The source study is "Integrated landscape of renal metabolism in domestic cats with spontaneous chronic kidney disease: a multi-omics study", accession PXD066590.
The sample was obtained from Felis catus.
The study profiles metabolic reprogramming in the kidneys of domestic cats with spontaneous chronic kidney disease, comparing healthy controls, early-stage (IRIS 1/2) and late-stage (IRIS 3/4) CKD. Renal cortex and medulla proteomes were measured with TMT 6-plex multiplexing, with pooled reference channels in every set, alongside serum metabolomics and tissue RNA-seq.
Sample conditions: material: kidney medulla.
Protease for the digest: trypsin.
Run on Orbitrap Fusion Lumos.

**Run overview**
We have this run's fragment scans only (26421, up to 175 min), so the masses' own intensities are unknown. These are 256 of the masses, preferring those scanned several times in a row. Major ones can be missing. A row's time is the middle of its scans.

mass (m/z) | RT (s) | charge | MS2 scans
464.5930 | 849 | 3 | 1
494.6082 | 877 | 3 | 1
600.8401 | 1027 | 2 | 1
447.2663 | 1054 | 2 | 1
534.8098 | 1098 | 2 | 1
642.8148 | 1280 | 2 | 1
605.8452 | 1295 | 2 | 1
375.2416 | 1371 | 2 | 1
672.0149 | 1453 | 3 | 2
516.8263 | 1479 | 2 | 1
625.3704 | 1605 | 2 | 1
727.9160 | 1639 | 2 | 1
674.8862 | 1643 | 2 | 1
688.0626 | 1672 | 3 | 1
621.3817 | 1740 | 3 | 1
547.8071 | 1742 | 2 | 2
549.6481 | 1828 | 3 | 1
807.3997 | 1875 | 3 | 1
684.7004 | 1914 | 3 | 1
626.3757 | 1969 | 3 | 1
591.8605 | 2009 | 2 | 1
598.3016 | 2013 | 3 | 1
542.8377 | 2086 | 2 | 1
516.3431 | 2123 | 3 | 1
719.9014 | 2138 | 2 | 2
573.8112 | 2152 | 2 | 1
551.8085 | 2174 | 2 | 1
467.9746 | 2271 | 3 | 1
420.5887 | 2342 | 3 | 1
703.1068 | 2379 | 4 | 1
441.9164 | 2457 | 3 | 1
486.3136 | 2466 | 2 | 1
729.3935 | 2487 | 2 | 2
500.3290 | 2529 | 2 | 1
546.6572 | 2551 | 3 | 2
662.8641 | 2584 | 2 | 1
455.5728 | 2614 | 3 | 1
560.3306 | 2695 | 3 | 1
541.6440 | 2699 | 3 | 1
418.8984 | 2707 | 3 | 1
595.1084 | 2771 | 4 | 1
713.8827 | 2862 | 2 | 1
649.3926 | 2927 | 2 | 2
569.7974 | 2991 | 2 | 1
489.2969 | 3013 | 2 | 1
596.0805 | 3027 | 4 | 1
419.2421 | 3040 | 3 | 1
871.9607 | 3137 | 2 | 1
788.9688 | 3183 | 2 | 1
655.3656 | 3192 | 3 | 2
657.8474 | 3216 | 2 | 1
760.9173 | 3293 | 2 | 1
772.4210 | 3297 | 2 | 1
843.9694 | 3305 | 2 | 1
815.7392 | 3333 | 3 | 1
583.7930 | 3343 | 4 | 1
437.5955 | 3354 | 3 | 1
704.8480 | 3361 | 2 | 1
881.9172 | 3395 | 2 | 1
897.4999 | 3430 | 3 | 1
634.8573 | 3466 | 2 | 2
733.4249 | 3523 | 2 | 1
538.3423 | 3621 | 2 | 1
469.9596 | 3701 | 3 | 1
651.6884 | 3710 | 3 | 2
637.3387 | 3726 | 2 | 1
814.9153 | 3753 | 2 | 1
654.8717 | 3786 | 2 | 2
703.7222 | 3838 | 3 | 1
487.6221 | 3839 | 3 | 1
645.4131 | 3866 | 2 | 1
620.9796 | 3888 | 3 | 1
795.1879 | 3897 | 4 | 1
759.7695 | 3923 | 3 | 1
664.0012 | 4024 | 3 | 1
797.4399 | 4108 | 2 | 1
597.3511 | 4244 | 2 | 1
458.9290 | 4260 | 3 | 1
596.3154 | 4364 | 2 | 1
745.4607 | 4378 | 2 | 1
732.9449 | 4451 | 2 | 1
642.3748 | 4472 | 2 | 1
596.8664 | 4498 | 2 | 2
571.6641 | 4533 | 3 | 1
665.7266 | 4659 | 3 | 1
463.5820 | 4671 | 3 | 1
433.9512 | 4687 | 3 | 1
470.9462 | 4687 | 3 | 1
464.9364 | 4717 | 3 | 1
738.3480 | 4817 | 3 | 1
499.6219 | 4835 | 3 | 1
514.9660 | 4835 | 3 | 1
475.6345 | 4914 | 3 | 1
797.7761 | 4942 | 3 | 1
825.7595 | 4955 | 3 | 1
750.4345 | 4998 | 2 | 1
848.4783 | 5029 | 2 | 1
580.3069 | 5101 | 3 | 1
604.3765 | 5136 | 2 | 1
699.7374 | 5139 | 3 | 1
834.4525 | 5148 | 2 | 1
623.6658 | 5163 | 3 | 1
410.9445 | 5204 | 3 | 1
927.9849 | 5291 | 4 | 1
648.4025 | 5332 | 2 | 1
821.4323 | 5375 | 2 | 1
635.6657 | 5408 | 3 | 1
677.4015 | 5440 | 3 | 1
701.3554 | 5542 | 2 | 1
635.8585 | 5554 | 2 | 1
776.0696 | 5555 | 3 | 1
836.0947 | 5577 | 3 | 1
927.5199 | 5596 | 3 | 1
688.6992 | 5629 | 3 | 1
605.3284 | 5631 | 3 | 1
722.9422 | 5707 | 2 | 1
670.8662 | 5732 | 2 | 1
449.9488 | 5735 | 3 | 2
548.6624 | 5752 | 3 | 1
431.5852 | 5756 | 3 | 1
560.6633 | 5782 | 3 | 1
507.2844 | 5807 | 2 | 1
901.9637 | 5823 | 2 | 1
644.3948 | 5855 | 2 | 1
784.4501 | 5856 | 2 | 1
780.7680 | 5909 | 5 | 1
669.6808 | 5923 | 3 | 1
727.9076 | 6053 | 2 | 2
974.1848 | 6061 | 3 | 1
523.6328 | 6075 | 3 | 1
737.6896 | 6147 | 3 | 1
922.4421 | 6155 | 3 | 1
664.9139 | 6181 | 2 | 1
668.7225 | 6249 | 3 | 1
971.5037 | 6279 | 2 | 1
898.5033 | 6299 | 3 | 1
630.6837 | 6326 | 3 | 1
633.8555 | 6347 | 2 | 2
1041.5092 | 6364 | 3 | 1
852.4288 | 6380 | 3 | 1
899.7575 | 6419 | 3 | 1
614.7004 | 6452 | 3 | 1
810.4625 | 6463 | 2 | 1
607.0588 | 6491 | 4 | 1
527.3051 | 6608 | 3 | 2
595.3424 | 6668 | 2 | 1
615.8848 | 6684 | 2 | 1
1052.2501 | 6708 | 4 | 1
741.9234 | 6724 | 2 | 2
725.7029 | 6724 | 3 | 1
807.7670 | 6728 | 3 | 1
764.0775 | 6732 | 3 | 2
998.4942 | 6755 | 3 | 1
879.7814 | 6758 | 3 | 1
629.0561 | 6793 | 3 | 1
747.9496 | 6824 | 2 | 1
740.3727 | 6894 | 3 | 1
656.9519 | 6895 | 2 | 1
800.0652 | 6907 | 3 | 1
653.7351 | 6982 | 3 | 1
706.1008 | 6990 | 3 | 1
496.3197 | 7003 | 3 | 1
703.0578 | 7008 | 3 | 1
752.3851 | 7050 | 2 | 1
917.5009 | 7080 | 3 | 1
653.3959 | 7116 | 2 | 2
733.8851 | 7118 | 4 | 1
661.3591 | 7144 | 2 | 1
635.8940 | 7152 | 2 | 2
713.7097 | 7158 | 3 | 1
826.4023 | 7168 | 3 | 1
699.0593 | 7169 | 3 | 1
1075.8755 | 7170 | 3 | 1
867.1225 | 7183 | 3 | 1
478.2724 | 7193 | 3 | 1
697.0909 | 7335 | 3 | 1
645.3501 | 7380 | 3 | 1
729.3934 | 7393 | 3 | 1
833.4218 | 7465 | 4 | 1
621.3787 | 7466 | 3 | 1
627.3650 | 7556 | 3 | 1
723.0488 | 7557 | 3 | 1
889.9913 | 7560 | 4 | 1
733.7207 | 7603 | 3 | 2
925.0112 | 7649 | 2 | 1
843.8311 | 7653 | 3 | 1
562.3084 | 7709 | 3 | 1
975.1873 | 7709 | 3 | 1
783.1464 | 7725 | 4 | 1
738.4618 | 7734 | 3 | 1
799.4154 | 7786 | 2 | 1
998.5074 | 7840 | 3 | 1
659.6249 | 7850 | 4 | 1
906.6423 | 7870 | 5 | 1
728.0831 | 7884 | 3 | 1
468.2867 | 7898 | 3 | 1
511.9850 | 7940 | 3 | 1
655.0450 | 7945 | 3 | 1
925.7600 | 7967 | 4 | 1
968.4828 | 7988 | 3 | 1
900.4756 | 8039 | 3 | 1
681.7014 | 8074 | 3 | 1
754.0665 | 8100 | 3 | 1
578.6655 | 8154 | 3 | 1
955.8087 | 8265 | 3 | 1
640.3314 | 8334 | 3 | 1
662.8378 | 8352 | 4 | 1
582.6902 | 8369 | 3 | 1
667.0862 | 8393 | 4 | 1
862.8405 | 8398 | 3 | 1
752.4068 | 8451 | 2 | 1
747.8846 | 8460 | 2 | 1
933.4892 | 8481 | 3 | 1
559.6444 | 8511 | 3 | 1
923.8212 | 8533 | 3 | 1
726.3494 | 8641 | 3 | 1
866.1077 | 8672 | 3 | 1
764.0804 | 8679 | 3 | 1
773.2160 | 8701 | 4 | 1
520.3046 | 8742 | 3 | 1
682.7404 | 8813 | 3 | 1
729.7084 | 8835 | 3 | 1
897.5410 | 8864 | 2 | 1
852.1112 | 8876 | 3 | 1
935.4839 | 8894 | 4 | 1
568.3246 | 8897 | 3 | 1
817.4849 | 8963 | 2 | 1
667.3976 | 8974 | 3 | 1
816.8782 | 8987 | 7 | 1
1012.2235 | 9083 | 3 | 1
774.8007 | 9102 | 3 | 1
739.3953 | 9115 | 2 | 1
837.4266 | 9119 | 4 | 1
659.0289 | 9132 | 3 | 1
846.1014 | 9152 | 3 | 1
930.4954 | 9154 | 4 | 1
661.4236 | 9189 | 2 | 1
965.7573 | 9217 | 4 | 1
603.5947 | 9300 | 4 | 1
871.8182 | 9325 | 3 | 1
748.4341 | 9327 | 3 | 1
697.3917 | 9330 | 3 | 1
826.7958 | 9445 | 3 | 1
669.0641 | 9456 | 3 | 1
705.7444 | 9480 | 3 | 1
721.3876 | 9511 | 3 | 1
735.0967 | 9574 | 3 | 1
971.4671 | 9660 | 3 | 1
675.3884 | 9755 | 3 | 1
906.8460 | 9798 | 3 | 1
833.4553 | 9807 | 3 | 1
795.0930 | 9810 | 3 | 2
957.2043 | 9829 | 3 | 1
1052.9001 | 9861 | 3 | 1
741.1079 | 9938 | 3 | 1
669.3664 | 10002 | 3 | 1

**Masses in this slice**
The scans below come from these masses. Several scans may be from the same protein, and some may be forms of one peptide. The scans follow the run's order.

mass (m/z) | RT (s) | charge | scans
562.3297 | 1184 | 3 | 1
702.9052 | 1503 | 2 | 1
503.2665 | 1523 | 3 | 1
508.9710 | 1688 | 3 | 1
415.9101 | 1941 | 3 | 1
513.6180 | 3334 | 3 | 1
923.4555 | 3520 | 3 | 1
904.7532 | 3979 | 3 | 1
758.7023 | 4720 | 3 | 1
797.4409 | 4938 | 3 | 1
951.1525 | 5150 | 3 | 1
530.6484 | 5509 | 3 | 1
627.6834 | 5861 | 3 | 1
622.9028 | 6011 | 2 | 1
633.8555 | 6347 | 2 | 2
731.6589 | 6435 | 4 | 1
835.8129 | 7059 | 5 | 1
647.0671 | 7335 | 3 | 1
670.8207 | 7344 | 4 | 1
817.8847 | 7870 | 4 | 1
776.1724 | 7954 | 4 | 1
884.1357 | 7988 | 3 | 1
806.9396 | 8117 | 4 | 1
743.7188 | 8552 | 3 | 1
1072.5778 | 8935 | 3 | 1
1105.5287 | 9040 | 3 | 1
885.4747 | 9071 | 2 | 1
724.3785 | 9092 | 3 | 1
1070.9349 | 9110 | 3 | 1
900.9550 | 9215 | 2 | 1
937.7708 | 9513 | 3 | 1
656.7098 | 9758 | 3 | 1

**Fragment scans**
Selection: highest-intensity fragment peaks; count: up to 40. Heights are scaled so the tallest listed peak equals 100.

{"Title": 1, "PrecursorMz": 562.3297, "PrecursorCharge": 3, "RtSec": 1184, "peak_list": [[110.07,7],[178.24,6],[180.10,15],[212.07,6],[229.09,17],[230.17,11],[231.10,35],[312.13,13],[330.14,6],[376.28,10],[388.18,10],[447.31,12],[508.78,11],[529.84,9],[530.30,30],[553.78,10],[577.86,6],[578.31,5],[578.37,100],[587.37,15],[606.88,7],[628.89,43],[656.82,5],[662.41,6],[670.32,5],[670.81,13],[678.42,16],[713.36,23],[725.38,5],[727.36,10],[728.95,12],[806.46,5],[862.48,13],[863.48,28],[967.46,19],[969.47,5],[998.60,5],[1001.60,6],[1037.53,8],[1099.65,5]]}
Best hit: unidentified

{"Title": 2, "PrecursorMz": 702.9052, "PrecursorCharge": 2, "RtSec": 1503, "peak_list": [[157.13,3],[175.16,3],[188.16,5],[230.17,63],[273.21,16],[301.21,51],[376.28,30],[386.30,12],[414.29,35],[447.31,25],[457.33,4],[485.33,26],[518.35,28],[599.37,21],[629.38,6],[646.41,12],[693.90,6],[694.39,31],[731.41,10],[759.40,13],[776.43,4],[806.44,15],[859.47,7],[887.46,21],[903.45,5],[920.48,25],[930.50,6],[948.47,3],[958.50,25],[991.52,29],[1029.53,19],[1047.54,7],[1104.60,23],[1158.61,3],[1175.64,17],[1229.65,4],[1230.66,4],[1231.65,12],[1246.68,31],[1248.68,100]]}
Best hit: [TMT6plex]-ALANC[Carbamidomethyl]QAAK[TMT6plex] (very high)
Peak assignments:
mz,ion
230.17,cleaved tag
273.21,a1
301.21,b1
376.28,y1
386.30,a2
414.29,b2
447.31,y2
457.33,a3
485.33,b3
518.35,y3
599.37,b4
629.38,y4-NH3
646.41,y4
693.90,precursor-H2O²⁺
694.39,precursor-NH3²⁺
731.41,a5
759.40,b5
806.44,y5
859.47,a6
887.46,b6
903.45,y6-NH3
920.48,y6
930.50,a7
958.50,b7
991.52,y7
1029.53,b8
1104.60,y8

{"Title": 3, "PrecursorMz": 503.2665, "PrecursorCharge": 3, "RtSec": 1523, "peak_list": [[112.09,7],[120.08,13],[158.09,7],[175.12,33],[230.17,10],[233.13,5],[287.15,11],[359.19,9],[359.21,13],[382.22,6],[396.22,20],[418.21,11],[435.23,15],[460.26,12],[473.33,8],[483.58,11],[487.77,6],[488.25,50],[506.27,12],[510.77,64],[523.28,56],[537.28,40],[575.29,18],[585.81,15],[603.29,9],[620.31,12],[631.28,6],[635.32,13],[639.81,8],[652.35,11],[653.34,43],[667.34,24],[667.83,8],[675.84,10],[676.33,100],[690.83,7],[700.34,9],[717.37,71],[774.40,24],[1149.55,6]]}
Best hit: [TMT6plex]-EEFRPNAPYR (very high)
Peak assignments:
mz,ion
112.09,imm. R-NH3
120.08,imm. F
158.09,y1-NH3
175.12,y1
230.17,cleaved tag
359.19,y6²⁺
359.21,b1
396.22,b4²⁺
418.21,y3-NH3
435.23,y3
460.26,a2
488.25,b2
506.27,y4
510.77,y8²⁺
537.28,b7²⁺
575.29,y9²⁺
585.81,b8²⁺
603.29,y5-NH3
620.31,y5
635.32,b3
667.34,b9²⁺
700.34,y6-NH3
717.37,y6
774.40,b4-NH3

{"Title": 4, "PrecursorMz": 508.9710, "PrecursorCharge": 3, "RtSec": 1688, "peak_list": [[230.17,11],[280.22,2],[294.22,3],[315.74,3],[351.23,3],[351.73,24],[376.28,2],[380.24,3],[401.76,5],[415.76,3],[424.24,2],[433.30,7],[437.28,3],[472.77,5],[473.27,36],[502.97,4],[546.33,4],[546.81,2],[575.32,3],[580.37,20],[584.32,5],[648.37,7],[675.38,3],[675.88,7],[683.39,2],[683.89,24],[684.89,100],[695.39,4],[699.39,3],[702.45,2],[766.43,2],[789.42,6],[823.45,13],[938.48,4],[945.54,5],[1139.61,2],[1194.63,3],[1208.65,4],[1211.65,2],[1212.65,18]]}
Best hit: [TMT6plex]-K[TMT6plex]DGADFGK[TMT6plex] (very high)
Peak assignments:
mz,ion
230.17,cleaved tag
294.22,b1²⁺
351.73,b2²⁺
376.28,y1
380.24,b3²⁺
415.76,b4²⁺
433.30,y2
473.27,b5²⁺
502.97,precursor-H2O³⁺
546.81,b6²⁺
575.32,b7²⁺
580.37,y3
695.39,y4
702.45,b2
766.43,y5
823.45,y6
938.48,y7
945.54,b5

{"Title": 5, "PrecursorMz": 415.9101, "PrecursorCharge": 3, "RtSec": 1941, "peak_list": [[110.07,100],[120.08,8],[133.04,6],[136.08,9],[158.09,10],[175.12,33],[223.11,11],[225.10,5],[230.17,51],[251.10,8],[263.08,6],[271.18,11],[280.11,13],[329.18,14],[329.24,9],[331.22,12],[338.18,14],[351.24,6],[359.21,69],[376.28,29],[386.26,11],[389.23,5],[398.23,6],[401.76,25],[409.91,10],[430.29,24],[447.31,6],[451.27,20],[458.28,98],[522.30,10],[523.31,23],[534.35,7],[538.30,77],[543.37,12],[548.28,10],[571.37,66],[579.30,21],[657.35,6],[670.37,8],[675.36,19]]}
Best hit: [TMT6plex]-EVLHSYLR (very high)
Peak assignments:
mz,ion
110.07,imm. H
136.08,imm. Y
158.09,y1-NH3
175.12,y1
223.11,internal SY-CO
225.10,internal HS
230.17,cleaved tag
251.10,internal SY
271.18,y2-NH3
329.18,y5-H2O²⁺
331.22,a1
338.18,y5²⁺
359.21,b1
389.23,b5-H2O²⁺
398.23,b5²⁺
409.91,precursor-H2O³⁺
430.29,a2
451.27,y3
458.28,b2
538.30,y4
543.37,a3
571.37,b3
657.35,y5-H2O
675.36,y5

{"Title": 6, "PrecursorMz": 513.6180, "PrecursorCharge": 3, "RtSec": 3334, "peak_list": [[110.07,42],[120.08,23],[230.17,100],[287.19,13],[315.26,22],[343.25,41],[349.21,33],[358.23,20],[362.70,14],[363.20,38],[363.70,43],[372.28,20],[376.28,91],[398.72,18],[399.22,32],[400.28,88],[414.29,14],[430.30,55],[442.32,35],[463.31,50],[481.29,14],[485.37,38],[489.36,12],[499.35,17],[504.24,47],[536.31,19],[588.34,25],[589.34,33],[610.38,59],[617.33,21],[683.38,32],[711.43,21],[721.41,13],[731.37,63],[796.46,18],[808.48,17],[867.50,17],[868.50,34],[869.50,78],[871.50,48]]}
Best hit: [TMT6plex]-NC[Carbamidomethyl]LNPTFSK[TMT6plex] (very high)
Peak assignments:
mz,ion
120.08,imm. F
230.17,cleaved tag
376.28,y1
463.31,y2
504.24,b2
589.34,a3
610.38,y3
617.33,b3
711.43,y4
731.37,b4
808.48,y5

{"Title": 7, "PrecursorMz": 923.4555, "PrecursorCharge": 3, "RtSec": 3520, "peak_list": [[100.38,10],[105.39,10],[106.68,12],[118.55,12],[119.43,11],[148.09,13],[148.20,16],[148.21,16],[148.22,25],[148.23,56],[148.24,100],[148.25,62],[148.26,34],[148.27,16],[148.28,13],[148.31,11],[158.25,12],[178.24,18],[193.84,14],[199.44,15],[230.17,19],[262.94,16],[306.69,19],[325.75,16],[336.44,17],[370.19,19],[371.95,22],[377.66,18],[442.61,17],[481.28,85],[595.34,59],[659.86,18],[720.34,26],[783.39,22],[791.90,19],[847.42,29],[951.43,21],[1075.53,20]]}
Best hit: [TMT6plex]-K[TMT6plex]C[Carbamidomethyl]VDIDEC[Carbamidomethyl]SQVQQLC[Carbamidomethyl]SQGR (high)
Peak assignments:
mz,ion
230.17,cleaved tag
481.28,b4²⁺
595.34,b6²⁺
659.86,b7²⁺
720.34,y6
783.39,b9²⁺
847.42,b10²⁺
1075.53,y9

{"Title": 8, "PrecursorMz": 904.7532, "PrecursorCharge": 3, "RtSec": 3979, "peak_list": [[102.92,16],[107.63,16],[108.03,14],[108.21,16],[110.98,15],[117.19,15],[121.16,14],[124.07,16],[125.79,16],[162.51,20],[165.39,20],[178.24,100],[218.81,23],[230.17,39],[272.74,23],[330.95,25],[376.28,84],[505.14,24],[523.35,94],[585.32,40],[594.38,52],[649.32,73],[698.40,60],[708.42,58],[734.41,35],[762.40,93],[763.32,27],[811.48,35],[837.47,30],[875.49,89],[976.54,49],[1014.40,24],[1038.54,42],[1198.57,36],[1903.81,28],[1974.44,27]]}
Best hit: [TMT6plex]-GM[Oxidation]SQLITM[Oxidation]SC[Carbamidomethyl]GSC[Carbamidomethyl]SNENAFK[TMT6plex] (very high)
Peak assignments:
mz,ion
230.17,cleaved tag
376.28,y1
523.35,y2
585.32,b4-CH4SO
594.38,y3
649.32,b4
698.40,b5-CH4SO
708.42,y4
734.41,a5
762.40,b5
811.48,b6-CH4SO
837.47,y5
875.49,b6
976.54,b7
1038.54,y7
1198.57,y8

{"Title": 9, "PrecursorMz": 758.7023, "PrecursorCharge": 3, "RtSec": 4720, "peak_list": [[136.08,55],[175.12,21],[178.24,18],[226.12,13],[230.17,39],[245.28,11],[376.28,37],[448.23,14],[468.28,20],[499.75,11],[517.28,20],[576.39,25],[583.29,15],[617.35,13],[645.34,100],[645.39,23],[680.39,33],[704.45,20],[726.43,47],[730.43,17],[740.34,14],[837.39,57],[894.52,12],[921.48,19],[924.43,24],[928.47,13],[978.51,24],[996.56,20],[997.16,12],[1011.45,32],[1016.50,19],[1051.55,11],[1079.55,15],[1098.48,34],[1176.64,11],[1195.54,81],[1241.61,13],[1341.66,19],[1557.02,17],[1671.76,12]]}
Best hit: [TMT6plex]-ASEQIYGTPSSSPYEC[Carbamidomethyl]LR (very high)
Peak assignments:
mz,ion
136.08,imm. Y
175.12,y1
230.17,cleaved tag
448.23,y3
517.28,b3
617.35,a4
645.34,b4
740.34,y5
837.39,y6
921.48,b6
924.43,y7
978.51,b7
1011.45,y8
1079.55,b8
1098.48,y9
1195.54,y10

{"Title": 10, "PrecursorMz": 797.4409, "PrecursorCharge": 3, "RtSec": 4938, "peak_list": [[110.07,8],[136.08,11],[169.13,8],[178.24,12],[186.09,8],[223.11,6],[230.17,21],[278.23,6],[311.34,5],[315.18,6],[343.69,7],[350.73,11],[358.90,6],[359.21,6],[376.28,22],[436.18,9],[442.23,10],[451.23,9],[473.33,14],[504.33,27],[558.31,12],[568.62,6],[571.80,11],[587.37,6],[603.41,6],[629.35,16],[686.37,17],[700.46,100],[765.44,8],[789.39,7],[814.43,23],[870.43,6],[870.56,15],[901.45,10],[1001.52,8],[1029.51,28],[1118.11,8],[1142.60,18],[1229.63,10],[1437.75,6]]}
Best hit: [TMT6plex]-EAQAGQSQISYQGLPVQK[TMT6plex] (very high)
Peak assignments:
mz,ion
136.08,imm. Y
186.09,internal GQ
230.17,cleaved tag
350.73,y4²⁺
359.21,b1
376.28,y1
436.18,internal SYQG
504.33,y2
558.31,b3
603.41,y3
629.35,b4
686.37,b5
700.46,y4
814.43,b6
870.56,y6
901.45,b7
1001.52,a8
1029.51,b8
1142.60,b9
1229.63,b10

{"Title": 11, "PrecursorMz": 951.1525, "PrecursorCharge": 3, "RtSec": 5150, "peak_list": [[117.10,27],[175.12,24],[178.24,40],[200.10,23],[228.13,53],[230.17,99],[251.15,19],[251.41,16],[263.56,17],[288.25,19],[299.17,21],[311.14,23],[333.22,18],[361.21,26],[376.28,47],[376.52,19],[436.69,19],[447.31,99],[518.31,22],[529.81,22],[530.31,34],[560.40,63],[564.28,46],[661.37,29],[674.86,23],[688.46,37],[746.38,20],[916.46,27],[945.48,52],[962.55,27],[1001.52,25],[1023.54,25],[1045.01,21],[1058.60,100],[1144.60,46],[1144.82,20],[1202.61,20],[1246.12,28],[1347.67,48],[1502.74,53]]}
Best hit: [TMT6plex]-MQQEN[Deamidated]MK[TMT6plex]PQEQLTLEPYER (very low)
Peak assignments:
mz,ion
175.12,y1
230.17,cleaved tag
333.22,a1
361.21,b1
564.28,y4
746.38,b4
916.46,b11²⁺
945.48,precursor-NH3³⁺
1023.54,b13²⁺
1045.01,y15-NH3²⁺
1144.60,b15²⁺
1246.12,y18²⁺
1502.74,y12

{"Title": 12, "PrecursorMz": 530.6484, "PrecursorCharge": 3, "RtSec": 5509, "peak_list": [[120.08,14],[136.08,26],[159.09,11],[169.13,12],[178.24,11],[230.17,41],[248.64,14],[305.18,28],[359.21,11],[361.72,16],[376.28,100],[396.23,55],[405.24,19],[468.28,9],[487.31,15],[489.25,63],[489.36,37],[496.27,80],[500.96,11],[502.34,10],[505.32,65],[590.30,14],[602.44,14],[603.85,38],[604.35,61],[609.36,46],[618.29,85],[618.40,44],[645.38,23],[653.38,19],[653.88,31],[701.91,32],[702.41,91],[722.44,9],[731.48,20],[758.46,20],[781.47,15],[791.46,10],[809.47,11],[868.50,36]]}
Best hit: [TMT6plex]-EHLLSYLEK[TMT6plex] (very high)
Peak assignments:
mz,ion
136.08,imm. Y
230.17,cleaved tag
248.64,b2²⁺
305.18,b3²⁺
359.21,b1
361.72,b4²⁺
376.28,y1
396.23,b5-H2O²⁺
405.24,b5²⁺
468.28,a2
487.31,y2-H2O
496.27,b2
505.32,y2
609.36,b3
618.40,y3
722.44,b4
781.47,y4
791.46,b5-H2O
809.47,b5
868.50,y5

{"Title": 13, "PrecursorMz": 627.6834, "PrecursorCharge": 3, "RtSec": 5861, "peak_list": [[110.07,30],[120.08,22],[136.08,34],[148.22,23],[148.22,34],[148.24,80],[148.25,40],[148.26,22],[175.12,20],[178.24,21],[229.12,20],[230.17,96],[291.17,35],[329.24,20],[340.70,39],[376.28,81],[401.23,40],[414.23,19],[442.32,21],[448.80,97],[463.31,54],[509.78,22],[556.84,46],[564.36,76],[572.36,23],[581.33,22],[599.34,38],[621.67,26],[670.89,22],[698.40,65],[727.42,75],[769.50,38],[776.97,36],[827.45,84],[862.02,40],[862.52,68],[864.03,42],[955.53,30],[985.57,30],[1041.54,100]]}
Best hit: [TMT6plex]-GNPTVEVDLYTSK[TMT6plex] (very high)
Peak assignments:
mz,ion
136.08,imm. Y
229.12,internal VE
230.17,cleaved tag
376.28,y1
401.23,b2
463.31,y2
564.36,y3
581.33,b4-H2O
599.34,b4
698.40,b5
727.42,y4
827.45,b6
955.53,y6
1041.54,b8

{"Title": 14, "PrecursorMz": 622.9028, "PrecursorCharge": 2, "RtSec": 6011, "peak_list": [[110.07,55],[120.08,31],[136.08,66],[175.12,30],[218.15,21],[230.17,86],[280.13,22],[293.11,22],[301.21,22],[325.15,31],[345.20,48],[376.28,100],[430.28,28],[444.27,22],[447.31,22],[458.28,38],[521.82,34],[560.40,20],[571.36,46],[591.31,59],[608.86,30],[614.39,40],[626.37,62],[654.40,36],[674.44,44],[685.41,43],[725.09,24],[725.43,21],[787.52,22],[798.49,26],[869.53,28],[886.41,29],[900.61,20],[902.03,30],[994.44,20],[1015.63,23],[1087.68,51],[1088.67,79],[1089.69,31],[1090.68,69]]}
Best hit: [TMT6plex]-DLINLAK[TMT6plex] (very high)
Peak assignments:
mz,ion
230.17,cleaved tag
345.20,b1
376.28,y1
430.28,a2
447.31,y2
458.28,b2
560.40,y3
571.36,b3
614.39,precursor-NH3²⁺
674.44,y4
685.41,b4
787.52,y5
798.49,b5
869.53,b6
900.61,y6

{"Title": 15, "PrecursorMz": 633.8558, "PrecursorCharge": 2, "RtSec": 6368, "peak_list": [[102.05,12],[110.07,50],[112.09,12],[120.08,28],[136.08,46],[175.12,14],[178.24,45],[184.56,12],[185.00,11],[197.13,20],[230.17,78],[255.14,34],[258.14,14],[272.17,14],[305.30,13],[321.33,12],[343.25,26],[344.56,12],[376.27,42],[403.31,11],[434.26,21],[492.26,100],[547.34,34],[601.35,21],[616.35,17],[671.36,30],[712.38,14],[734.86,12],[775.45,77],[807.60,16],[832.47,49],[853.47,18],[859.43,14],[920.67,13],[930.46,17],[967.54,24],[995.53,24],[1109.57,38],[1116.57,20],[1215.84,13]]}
Best hit: [TMT6plex]-GFLIDGYPR (very high)
Peak assignments:
mz,ion
112.09,imm. R-NH3
120.08,imm. F
136.08,imm. Y
175.12,y1
230.17,cleaved tag
255.14,y2-NH3
272.17,y2
434.26,b2
492.26,y4
547.34,b3
775.45,b5
832.47,b6
967.54,a7
995.53,b7
Likely co-fragmented peptide: [TMT6plex]-AGQQGLSVAFDLATHR/3 at m/z 634.01, with b5 671.36, y6 712.38, y7 859.43, y10 1116.57

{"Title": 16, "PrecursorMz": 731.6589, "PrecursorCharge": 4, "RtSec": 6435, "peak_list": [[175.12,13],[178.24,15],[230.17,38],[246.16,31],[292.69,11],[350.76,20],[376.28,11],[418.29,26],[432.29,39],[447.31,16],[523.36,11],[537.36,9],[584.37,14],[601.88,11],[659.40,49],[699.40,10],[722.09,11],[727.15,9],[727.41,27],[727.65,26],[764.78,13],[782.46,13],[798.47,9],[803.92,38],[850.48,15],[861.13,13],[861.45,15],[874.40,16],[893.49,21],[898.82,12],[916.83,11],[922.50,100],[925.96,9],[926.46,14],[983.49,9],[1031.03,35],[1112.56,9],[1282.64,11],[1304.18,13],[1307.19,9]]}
Best hit: [TMT6plex]-LK[TMT6plex]YPLEDFVK[TMT6plex]ENQQEEAR (very high)
Peak assignments:
mz,ion
175.12,y1
230.17,cleaved tag
246.16,y2
350.76,b2²⁺
432.29,b3²⁺
537.36,b5²⁺
601.88,b6²⁺
659.40,b7²⁺
722.09,b12³⁺
727.15,precursor-H2O⁴⁺
727.41,precursor-NH3⁴⁺
727.65,precursor-NH3⁴⁺ iso1
764.78,b13³⁺
782.46,b9²⁺
803.92,y11²⁺
850.48,b15³⁺
861.13,y17³⁺
861.45,y12²⁺
874.40,y7
893.49,b16³⁺
925.96,y13²⁺
926.46,y13²⁺ iso1
1031.03,y15²⁺
1112.56,y16²⁺

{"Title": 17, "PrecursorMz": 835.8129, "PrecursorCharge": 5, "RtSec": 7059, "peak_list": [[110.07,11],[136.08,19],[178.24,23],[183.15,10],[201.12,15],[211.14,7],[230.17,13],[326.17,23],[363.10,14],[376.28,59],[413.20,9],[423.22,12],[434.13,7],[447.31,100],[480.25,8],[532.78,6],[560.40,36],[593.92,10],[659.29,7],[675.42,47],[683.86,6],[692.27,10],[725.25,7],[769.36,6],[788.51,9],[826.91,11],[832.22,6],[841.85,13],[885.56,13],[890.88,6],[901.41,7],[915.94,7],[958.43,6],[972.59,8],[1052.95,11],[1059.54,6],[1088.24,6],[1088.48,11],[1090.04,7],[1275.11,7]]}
Best hit: C[Carbamidomethyl]SDAAGYPHATHDLEGPPLDAYSIQGQHTISPLDLAK[TMT6plex] (high)
Peak assignments:
mz,ion
110.07,imm. H
136.08,imm. Y
183.15,internal PL-CO
201.12,internal SI
211.14,internal PL
230.17,cleaved tag
326.17,internal PLD
363.10,b3
376.28,y1
413.20,internal SPLD
423.22,internal PPLD
434.13,b4
447.31,y2
560.40,y3
593.92,b17³⁺
659.29,internal PHATHD
675.42,y4
692.27,b13²⁺
725.25,b7
788.51,y5
841.85,b16²⁺
885.56,y6
972.59,y7
1052.95,b20²⁺
1088.48,b21²⁺

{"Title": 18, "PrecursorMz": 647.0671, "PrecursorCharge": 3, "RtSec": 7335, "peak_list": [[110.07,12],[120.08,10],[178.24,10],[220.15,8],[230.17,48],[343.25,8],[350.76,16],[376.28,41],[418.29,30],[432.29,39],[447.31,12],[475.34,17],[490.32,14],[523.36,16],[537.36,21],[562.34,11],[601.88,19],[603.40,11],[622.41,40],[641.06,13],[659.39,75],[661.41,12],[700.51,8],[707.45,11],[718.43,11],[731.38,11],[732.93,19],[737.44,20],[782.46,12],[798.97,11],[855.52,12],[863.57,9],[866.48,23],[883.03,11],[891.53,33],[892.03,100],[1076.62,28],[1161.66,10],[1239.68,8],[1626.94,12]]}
Compared with scan 16, this peptide measures about 984.43 Da lighter. Shared peaks include scan 16's b2²⁺, b3²⁺, b5²⁺, b6²⁺, b7²⁺ and b9²⁺.
Best hit: [TMT6plex]-LK[TMT6plex]YPLEDFVK[TMT6plex] (very high)
Peak assignments:
mz,ion
120.08,imm. F
230.17,cleaved tag
343.25,b1
350.76,b2²⁺
376.28,y1
432.29,b3²⁺
475.34,y2
537.36,b5²⁺
601.88,b6²⁺
622.41,y3
641.06,precursor-H2O³⁺
659.39,b7²⁺
700.51,b2
732.93,b8²⁺
737.44,y4
782.46,b9²⁺
798.97,y9²⁺
863.57,b3
866.48,y5
1076.62,y7
1239.68,y8

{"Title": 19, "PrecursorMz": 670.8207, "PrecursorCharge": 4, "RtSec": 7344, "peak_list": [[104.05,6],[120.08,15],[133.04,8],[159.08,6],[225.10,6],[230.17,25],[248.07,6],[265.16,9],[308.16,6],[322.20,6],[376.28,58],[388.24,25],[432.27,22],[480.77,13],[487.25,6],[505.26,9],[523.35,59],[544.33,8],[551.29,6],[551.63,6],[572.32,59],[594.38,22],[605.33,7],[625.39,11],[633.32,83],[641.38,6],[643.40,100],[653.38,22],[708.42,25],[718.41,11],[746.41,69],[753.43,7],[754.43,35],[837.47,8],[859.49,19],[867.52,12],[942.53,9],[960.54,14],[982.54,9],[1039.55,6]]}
Compared with scan 8, the neutral mass is about 31.98 Da lighter. The peaks in common include scan 8's y1, y2, y3, y4 and y5.
Best hit: [TMT6plex]-GMSQLITMSC[Carbamidomethyl]GSC[Carbamidomethyl]SNENAFK[TMT6plex] (very high)
Peak assignments:
mz,ion
104.05,imm. M
120.08,imm. F
133.04,imm. C(cam)
230.17,cleaved tag
248.07,internal SC[Carbamidomethyl]
376.28,y1
487.25,b3-H2O
505.26,b3
523.35,y2
594.38,y3
605.33,a4
633.32,b4
708.42,y4
718.41,a5
746.41,b5
837.47,y5
859.49,b6
942.53,b7-H2O
960.54,b7

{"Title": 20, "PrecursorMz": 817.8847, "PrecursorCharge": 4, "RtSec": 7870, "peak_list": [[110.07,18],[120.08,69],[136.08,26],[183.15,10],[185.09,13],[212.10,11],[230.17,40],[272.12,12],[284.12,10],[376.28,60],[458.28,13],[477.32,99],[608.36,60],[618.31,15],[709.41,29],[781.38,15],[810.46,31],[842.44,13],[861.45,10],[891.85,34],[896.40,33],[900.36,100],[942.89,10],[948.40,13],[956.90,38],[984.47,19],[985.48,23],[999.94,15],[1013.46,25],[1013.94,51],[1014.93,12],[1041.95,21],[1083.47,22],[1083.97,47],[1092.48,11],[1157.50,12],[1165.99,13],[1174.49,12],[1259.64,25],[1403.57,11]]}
Best hit: [TMT6plex]-VEC[Carbamidomethyl]YDYDNDGSHDLIGTFQTTMTK[TMT6plex] (very high)
Peak assignments:
mz,ion
110.07,imm. H
120.08,imm. F
136.08,imm. Y
230.17,cleaved tag
376.28,y1
458.28,b2
477.32,y2
608.36,y3
618.31,b3
709.41,y4
781.38,b4
810.46,y5
861.45,y13²⁺
891.85,b13-NH3²⁺
896.40,b5
900.36,b13²⁺
948.40,b14-NH3²⁺
956.90,b14²⁺
1041.95,b16²⁺
1083.47,b17-H2O²⁺
1083.97,b17-NH3²⁺
1092.48,b17²⁺
1157.50,b18-NH3²⁺
1174.49,b7
1403.57,b9

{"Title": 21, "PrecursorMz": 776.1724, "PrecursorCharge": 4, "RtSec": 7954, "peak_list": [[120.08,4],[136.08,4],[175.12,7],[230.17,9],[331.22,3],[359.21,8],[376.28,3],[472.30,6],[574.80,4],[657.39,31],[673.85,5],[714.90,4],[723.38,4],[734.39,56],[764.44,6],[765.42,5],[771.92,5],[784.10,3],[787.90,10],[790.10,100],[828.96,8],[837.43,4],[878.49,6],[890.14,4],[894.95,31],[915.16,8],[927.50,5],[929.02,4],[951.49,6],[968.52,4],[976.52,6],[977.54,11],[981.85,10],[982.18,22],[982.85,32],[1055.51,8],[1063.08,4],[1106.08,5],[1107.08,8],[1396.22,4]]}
Best hit: [TMT6plex]-EIFDSRGNPTVEVDLYTSK[TMT6plex]GLFR (very high)
Peak assignments:
mz,ion
120.08,imm. F
136.08,imm. Y
175.12,y1
230.17,cleaved tag
331.22,a1
359.21,b1
472.30,b2
574.80,b8²⁺
657.39,y9²⁺
673.85,b10²⁺
714.90,y10²⁺
723.38,b11²⁺
734.39,b4
764.44,y11²⁺
771.92,precursor-NH3⁴⁺
787.90,b12²⁺
790.10,y19³⁺
828.96,y12²⁺
837.43,b13²⁺
878.49,y13²⁺
894.95,b14²⁺
915.16,y22³⁺
927.50,b21³⁺
929.02,y14²⁺
951.49,b15²⁺
976.52,b22³⁺
1063.08,y17²⁺

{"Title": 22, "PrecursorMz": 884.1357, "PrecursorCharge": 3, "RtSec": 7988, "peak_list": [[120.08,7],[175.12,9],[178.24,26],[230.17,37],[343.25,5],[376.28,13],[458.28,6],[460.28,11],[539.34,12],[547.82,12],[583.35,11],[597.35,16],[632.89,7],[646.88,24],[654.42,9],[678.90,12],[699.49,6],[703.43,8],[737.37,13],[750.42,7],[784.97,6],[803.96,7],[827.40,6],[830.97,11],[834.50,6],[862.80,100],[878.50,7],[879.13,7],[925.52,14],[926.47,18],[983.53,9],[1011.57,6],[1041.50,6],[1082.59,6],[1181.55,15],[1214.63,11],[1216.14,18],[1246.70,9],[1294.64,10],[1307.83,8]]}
Best hit: [TMT6plex]-AGYTDK[TMT6plex]VVIGM[Oxidation]DVAASEFFR (very high)
Peak assignments:
mz,ion
120.08,imm. F
175.12,y1
230.17,cleaved tag
547.82,b6²⁺
597.35,b7²⁺
646.88,b8²⁺
703.43,b9²⁺
737.37,b5
827.40,y7
862.80,precursor-CH4SO³⁺
926.47,y8
1041.50,y9
1181.55,y11-CH4SO
1294.64,y12-CH4SO

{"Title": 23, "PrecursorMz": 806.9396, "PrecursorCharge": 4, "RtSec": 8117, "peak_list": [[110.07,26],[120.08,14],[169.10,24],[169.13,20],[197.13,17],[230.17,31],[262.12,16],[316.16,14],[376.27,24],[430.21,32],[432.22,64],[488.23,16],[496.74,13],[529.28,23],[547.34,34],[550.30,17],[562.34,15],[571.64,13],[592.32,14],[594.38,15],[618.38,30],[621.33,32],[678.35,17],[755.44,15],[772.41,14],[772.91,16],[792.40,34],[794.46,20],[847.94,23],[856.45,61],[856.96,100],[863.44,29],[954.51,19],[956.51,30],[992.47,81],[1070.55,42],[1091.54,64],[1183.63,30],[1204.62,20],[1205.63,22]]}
Best hit: HIADLAGNAEVILPVPAFNVINGGSHAGNK[TMT6plex] (very high)
Peak assignments:
mz,ion
110.07,imm. H
120.08,imm. F
169.10,internal PA
169.13,internal PV-CO
197.13,internal PV
230.17,cleaved tag
262.12,internal FN
316.16,internal PAF
376.27,y1
430.21,internal PAFN
432.22,b9²⁺
488.23,b10-NH3²⁺
496.74,b10²⁺
529.28,internal PAFNV
547.34,y3
550.30,b5
592.32,y10²⁺
618.38,y4
621.33,b6
678.35,b7
755.44,y5
772.41,y13²⁺
772.91,y13²⁺ iso1
792.40,b8
847.94,y15-NH3²⁺
856.45,y15²⁺
856.96,y15²⁺ iso1
863.44,b9
954.51,y17²⁺
956.51,y8
992.47,b10
1070.55,y9
1091.54,b11
1183.63,y10
1204.62,b12
1205.63,b12 iso1

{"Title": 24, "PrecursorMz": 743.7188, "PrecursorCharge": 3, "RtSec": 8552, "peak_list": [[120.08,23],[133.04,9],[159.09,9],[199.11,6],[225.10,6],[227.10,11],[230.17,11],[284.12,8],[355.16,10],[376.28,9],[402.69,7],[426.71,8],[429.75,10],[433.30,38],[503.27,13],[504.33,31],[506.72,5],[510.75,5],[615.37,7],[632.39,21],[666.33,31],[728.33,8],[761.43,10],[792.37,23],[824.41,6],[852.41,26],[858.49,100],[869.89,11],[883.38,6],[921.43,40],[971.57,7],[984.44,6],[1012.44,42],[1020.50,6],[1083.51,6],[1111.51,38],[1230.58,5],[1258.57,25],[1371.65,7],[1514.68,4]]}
Best hit: [TMT6plex]-SGEYWC[Carbamidomethyl]VFLPEQAGK[TMT6plex] (very high)
Peak assignments:
mz,ion
120.08,imm. F
133.04,imm. C(cam)
159.09,imm. W
199.11,internal PE-CO
227.10,internal PE
230.17,cleaved tag
355.16,internal PEQ
376.28,y1
429.75,y6²⁺
433.30,y2
503.27,b3
504.33,y3
615.37,y4-NH3
632.39,y4
666.33,b4
761.43,y5
824.41,a5
852.41,b5
858.49,y6
971.57,y7
984.44,a6
1012.44,b6
1083.51,a7
1111.51,b7
1230.58,a8
1258.57,b8
1371.65,b9

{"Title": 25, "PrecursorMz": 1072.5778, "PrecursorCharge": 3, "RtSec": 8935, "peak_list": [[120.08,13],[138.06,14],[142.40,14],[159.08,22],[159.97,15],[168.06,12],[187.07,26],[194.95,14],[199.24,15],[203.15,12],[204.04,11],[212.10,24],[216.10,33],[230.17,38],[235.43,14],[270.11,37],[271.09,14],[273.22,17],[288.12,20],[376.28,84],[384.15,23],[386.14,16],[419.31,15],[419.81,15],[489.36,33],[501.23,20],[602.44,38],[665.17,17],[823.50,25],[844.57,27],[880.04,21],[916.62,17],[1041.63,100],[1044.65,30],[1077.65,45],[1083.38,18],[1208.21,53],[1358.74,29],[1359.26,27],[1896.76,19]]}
Best hit: DATNVGDEGGFAPNILENK[TMT6plex]EALELLK[TMT6plex] (high)
Peak assignments:
mz,ion
120.08,imm. F
159.08,a2
187.07,b2
212.10,internal PN
216.10,internal TN
230.17,cleaved tag
270.11,b3-H2O
288.12,b3
376.28,y1
384.15,b4-H2O
489.36,y2
501.23,b5
602.44,y3
844.57,y5
1041.63,y14²⁺
1044.65,y7

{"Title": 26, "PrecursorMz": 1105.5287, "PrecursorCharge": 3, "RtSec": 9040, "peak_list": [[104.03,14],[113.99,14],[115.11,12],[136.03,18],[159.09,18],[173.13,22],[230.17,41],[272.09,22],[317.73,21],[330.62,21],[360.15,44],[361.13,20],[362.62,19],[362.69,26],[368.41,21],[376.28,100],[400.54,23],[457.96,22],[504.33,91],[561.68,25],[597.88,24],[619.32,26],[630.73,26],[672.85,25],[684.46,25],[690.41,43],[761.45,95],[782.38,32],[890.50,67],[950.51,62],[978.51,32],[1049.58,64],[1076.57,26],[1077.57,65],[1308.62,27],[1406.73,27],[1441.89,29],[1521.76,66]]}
Best hit: SFIRDYPVVSIEDPFDQDDWEAWQK[TMT6plex] (very high)
Peak assignments:
mz,ion
159.09,imm. W
230.17,cleaved tag
360.15,internal DPF
376.28,y1
504.33,y2
619.32,b5
690.41,y3
761.45,y4
782.38,b6
890.50,y5
950.51,a8
978.51,b8
1049.58,a9
1076.57,y6
1077.57,b9
1406.73,b12
1521.76,b13

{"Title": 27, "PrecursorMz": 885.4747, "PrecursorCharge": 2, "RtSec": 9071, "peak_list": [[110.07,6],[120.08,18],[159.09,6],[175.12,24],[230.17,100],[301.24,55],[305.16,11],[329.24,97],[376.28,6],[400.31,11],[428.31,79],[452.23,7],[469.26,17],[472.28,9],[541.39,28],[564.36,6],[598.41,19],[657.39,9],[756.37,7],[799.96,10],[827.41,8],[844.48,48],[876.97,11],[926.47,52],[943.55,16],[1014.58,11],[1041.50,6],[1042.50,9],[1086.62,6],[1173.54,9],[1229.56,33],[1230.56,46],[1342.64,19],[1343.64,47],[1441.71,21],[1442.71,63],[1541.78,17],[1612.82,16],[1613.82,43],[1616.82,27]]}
Relative to scan 22, this peptide measures about 880.45 Da lighter. The peaks in common include scan 22's y1, y7, y8 and y9.
Best hit: [TMT6plex]-VVIGMDVAASEFFR (very high)
Peak assignments:
mz,ion
120.08,imm. F
175.12,y1
230.17,cleaved tag
301.24,a1
305.16,y2-NH3
329.24,b1
400.31,a2
428.31,b2
452.23,y3-NH3
469.26,y3
541.39,b3
598.41,b4
756.37,y6
827.41,y7
844.48,b6
926.47,y8
943.55,b7
1014.58,b8
1041.50,y9
1229.56,y11
1230.56,y11 iso1
1342.64,y12
1441.71,y13

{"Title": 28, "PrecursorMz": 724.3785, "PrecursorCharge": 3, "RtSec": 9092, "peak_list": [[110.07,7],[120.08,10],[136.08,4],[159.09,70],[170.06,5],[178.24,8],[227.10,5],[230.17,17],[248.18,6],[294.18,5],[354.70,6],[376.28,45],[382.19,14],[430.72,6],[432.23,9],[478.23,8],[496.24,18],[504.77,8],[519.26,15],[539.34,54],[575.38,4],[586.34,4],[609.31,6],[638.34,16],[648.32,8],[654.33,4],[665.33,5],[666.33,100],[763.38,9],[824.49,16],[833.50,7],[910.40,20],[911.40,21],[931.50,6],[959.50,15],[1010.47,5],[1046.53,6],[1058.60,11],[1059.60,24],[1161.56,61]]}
Best hit: [TMT6plex]-SDSFPPVSDWVWYK[TMT6plex] (very high)
Peak assignments:
mz,ion
120.08,imm. F
136.08,imm. Y
159.09,imm. W
230.17,cleaved tag
294.18,internal PPV
354.70,y3-NH3²⁺
376.28,y1
432.23,b2
496.24,internal PPVSD
519.26,b3
539.34,y2
638.34,a4
648.32,b4-H2O
666.33,b4
763.38,b5
824.49,y4
931.50,a7
959.50,b7
1046.53,b8
1161.56,b9

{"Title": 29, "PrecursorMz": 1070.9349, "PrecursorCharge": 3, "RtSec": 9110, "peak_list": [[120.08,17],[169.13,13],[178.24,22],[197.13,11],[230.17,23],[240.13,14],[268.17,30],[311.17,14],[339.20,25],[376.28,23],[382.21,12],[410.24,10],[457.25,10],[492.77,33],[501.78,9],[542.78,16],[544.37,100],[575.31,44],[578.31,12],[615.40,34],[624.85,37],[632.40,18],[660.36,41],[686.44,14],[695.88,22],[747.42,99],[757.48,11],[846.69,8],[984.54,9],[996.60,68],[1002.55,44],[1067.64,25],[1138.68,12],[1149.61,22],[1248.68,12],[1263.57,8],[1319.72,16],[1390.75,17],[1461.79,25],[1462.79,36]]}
Best hit: [TMT6plex]-AFLADPSAFVAAAPVAAATTAAPAAAAAPAK[TMT6plex] (very high)
Peak assignments:
mz,ion
120.08,imm. F
169.13,internal PV-CO
197.13,internal PV
230.17,cleaved tag
240.13,internal AAP
268.17,internal APV
311.17,internal AAAP
339.20,internal AAPV
376.28,y1
382.21,internal PAAAA
410.24,internal PVAAA
544.37,y3
615.40,y4
632.40,b4
686.44,y5
747.42,b5
757.48,y6
984.54,b8-H2O
996.60,y9
1002.55,b8
1067.64,y10
1138.68,y11
1149.61,b9
1248.68,b10
1319.72,b11
1390.75,b12
1461.79,b13
1462.79,b13 iso1

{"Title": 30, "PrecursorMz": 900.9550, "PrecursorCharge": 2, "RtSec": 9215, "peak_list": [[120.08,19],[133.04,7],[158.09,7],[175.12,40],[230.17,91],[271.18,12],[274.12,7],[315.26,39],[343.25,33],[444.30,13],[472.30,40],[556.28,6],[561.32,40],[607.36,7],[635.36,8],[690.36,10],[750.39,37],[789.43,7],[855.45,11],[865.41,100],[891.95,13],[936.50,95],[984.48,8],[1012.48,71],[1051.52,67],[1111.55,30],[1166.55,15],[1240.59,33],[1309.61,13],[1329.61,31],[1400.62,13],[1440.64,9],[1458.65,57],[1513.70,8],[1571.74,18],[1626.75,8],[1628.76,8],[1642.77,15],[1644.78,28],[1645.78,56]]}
Best hit: [TMT6plex]-IEYDDFVEC[Carbamidomethyl]LLR (very high)
Peak assignments:
mz,ion
120.08,imm. F
133.04,imm. C(cam)
158.09,y1-NH3
175.12,y1
230.17,cleaved tag
271.18,y2-NH3
274.12,internal C[Carbamidomethyl]L
315.26,a1
343.25,b1
444.30,a2
472.30,b2
561.32,y4
607.36,a3
635.36,b3
690.36,y5
750.39,b4
789.43,y6
865.41,b5
891.95,precursor-H2O²⁺
936.50,y7
984.48,a6
1012.48,b6
1051.52,y8
1111.55,b7
1166.55,y9
1240.59,b8
1329.61,y10
1400.62,b9
1440.64,y11-H2O
1458.65,y11
1513.70,b10

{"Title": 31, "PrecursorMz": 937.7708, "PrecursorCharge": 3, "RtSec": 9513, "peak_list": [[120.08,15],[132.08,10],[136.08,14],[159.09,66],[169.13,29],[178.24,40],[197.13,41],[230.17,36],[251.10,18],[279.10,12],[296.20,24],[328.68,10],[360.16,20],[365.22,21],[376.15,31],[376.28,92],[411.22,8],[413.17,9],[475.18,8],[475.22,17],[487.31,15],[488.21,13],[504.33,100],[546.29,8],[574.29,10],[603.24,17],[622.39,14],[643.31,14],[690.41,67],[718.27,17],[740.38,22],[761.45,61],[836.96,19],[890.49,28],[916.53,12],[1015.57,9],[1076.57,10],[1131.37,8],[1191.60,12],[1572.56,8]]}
Compared with scan 26, the neutral mass is about 503.27 Da lighter. Shared peaks include scan 26's y1, y2, y3, y4, y5 and y6. Moved by the same mass: scan 26's b9 to 574.29 (b5 here).
Best hit: DYPVVSIEDPFDQDDWEAWQK[TMT6plex] (very high)
Peak assignments:
mz,ion
120.08,imm. F
136.08,imm. Y
159.09,imm. W
169.13,internal PV-CO
197.13,internal PV
230.17,cleaved tag
251.10,a2
279.10,b2
296.20,internal PVV
360.16,internal DPF
376.15,b3
376.28,y1
475.18,internal DPFD
475.22,b4
487.31,y2-NH3
488.21,internal PFDQ
504.33,y2
546.29,a5
574.29,b5
603.24,internal PFDQD
643.31,b6-H2O
690.41,y3
718.27,internal PFDQDD
761.45,y4
890.49,y5
1076.57,y6
1191.60,y7

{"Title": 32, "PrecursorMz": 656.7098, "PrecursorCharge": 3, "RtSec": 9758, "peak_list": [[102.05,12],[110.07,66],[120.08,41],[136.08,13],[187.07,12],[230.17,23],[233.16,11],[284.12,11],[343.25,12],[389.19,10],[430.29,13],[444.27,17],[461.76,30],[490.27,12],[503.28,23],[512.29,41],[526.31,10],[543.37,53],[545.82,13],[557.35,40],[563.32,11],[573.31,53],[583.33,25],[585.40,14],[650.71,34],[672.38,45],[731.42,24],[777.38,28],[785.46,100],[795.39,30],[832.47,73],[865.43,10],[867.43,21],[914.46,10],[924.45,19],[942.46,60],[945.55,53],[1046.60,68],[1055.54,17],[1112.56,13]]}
Best hit: [TMT6plex]-IDDVLHTLTGAMALLR (very high)
Peak assignments:
mz,ion
110.07,imm. H
230.17,cleaved tag
343.25,b1
430.29,a2
461.76,b6²⁺
503.28,b7-H2O²⁺
512.29,b7²⁺
573.31,b3
583.33,y11-H2O²⁺
650.71,precursor-H2O³⁺
672.38,b4
731.42,y7
785.46,b5
832.47,y8
945.55,y9
1046.60,y10

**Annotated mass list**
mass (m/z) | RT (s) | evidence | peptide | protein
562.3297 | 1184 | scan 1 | unassigned | -
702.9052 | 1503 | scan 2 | [TMT6plex]-ALANC[Carbamidomethyl]QAAK[TMT6plex] | ALDOB
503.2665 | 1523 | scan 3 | [TMT6plex]-EEFRPNAPYR | ABAT
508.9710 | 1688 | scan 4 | [TMT6plex]-K[TMT6plex]DGADFGK[TMT6plex] | ALDOB
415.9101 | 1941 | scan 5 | [TMT6plex]-EVLHSYLR | PMPCA
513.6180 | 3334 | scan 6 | [TMT6plex]-NC[Carbamidomethyl]LNPTFSK[TMT6plex] | CPNE3
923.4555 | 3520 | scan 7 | [TMT6plex]-K[TMT6plex]C[Carbamidomethyl]VDIDEC[Carbamidomethyl]SQVQQLC[Carbamidomethyl]SQGR | LTBP1
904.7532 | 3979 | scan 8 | [TMT6plex]-GM[Oxidation]SQLITM[Oxidation]SC[Carbamidomethyl]GSC[Carbamidomethyl]SNENAFK[TMT6plex] | ABAT
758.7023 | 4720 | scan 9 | [TMT6plex]-ASEQIYGTPSSSPYEC[Carbamidomethyl]LR | DCTN1
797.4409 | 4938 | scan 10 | [TMT6plex]-EAQAGQSQISYQGLPVQK[TMT6plex] | LTBP1
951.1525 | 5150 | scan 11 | [TMT6plex]-MQQEN[Deamidated]MK[TMT6plex]PQEQLTLEPYER (only a guess) | FBLL1, if the peptide is right
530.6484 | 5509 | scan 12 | [TMT6plex]-EHLLSYLEK[TMT6plex] | TMOD3
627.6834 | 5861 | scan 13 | [TMT6plex]-GNPTVEVDLYTSK[TMT6plex] | ENO1
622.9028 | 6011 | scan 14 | [TMT6plex]-DLINLAK[TMT6plex] | FBLL1
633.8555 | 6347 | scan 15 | [TMT6plex]-GFLIDGYPR | AK1
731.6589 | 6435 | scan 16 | [TMT6plex]-LK[TMT6plex]YPLEDFVK[TMT6plex]ENQQEEAR | ABAT
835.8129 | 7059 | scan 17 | C[Carbamidomethyl]SDAAGYPHATHDLEGPPLDAYSIQGQHTISPLDLAK[TMT6plex] | PCBP1
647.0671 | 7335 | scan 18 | [TMT6plex]-LK[TMT6plex]YPLEDFVK[TMT6plex] | ABAT
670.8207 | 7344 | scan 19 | [TMT6plex]-GMSQLITMSC[Carbamidomethyl]GSC[Carbamidomethyl]SNENAFK[TMT6plex] | ABAT
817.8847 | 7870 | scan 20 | [TMT6plex]-VEC[Carbamidomethyl]YDYDNDGSHDLIGTFQTTMTK[TMT6plex] | CPNE3
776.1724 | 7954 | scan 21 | [TMT6plex]-EIFDSRGNPTVEVDLYTSK[TMT6plex]GLFR | ENO1
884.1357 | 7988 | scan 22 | [TMT6plex]-AGYTDK[TMT6plex]VVIGM[Oxidation]DVAASEFFR | ENO1
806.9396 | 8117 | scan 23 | HIADLAGNAEVILPVPAFNVINGGSHAGNK[TMT6plex] | ENO1
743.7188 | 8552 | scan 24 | [TMT6plex]-SGEYWC[Carbamidomethyl]VFLPEQAGK[TMT6plex] | Ig-like domain-containing protein (A0ABI8AF47)
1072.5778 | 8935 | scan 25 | DATNVGDEGGFAPNILENK[TMT6plex]EALELLK[TMT6plex] | ENO1
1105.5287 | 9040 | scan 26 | SFIRDYPVVSIEDPFDQDDWEAWQK[TMT6plex] | ENO1
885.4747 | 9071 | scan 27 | [TMT6plex]-VVIGMDVAASEFFR | ENO1
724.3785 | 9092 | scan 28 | [TMT6plex]-SDSFPPVSDWVWYK[TMT6plex] | Ig-like domain-containing protein (A0ABI8AF47)
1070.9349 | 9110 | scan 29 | [TMT6plex]-AFLADPSAFVAAAPVAAATTAAPAAAAAPAK[TMT6plex] | RPLP0
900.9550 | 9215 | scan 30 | [TMT6plex]-IEYDDFVEC[Carbamidomethyl]LLR | NDUFS5
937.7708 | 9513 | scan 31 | DYPVVSIEDPFDQDDWEAWQK[TMT6plex] | ENO1
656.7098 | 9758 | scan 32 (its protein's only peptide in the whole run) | [TMT6plex]-IDDVLHTLTGAMALLR | AFDN (rests on one peptide)

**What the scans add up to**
- Scans 2 and 4: 2 peptides of Fructose-bisphosphate aldolase (ALDOB, A0ABI7WN22). These scans cover residues 168-175 and 360-368 of its 392 residues.
- Scans 3, 8, 16, 18 and 19: 4 peptides of 4-aminobutyrate aminotransferase, mitochondrial (ABAT, A0ABI7WPM3). These scans cover residues 154-173, 251-268 and 368-377 of its 584 residues.
- Scans 6 and 20: 2 peptides of C2 domain-containing protein (CPNE3, A0ABI7XRD3). These scans cover residues 53-61 and 212-235 of its 533 residues.
- Scans 7 and 10: 2 peptides of Latent transforming growth factor beta binding protein 1 (LTBP1, A0ABI7WTN2). These scans cover residues 511-528 and 910-928 of its 1717 residues.
- Scans 13, 21, 22, 23, 25, 26, 27 and 31: 8 peptides of phosphopyruvate hydratase (ENO1, A0ABI8AHC4). These scans cover residues 10-32, 133-162, 203-228, 234-253 and 282-306 of its 438 residues.
- Scans 24 and 28: 2 peptides of Ig-like domain-containing protein (A0ABI8AF47). These scans cover residues 131-145 and 177-190 of its 317 residues.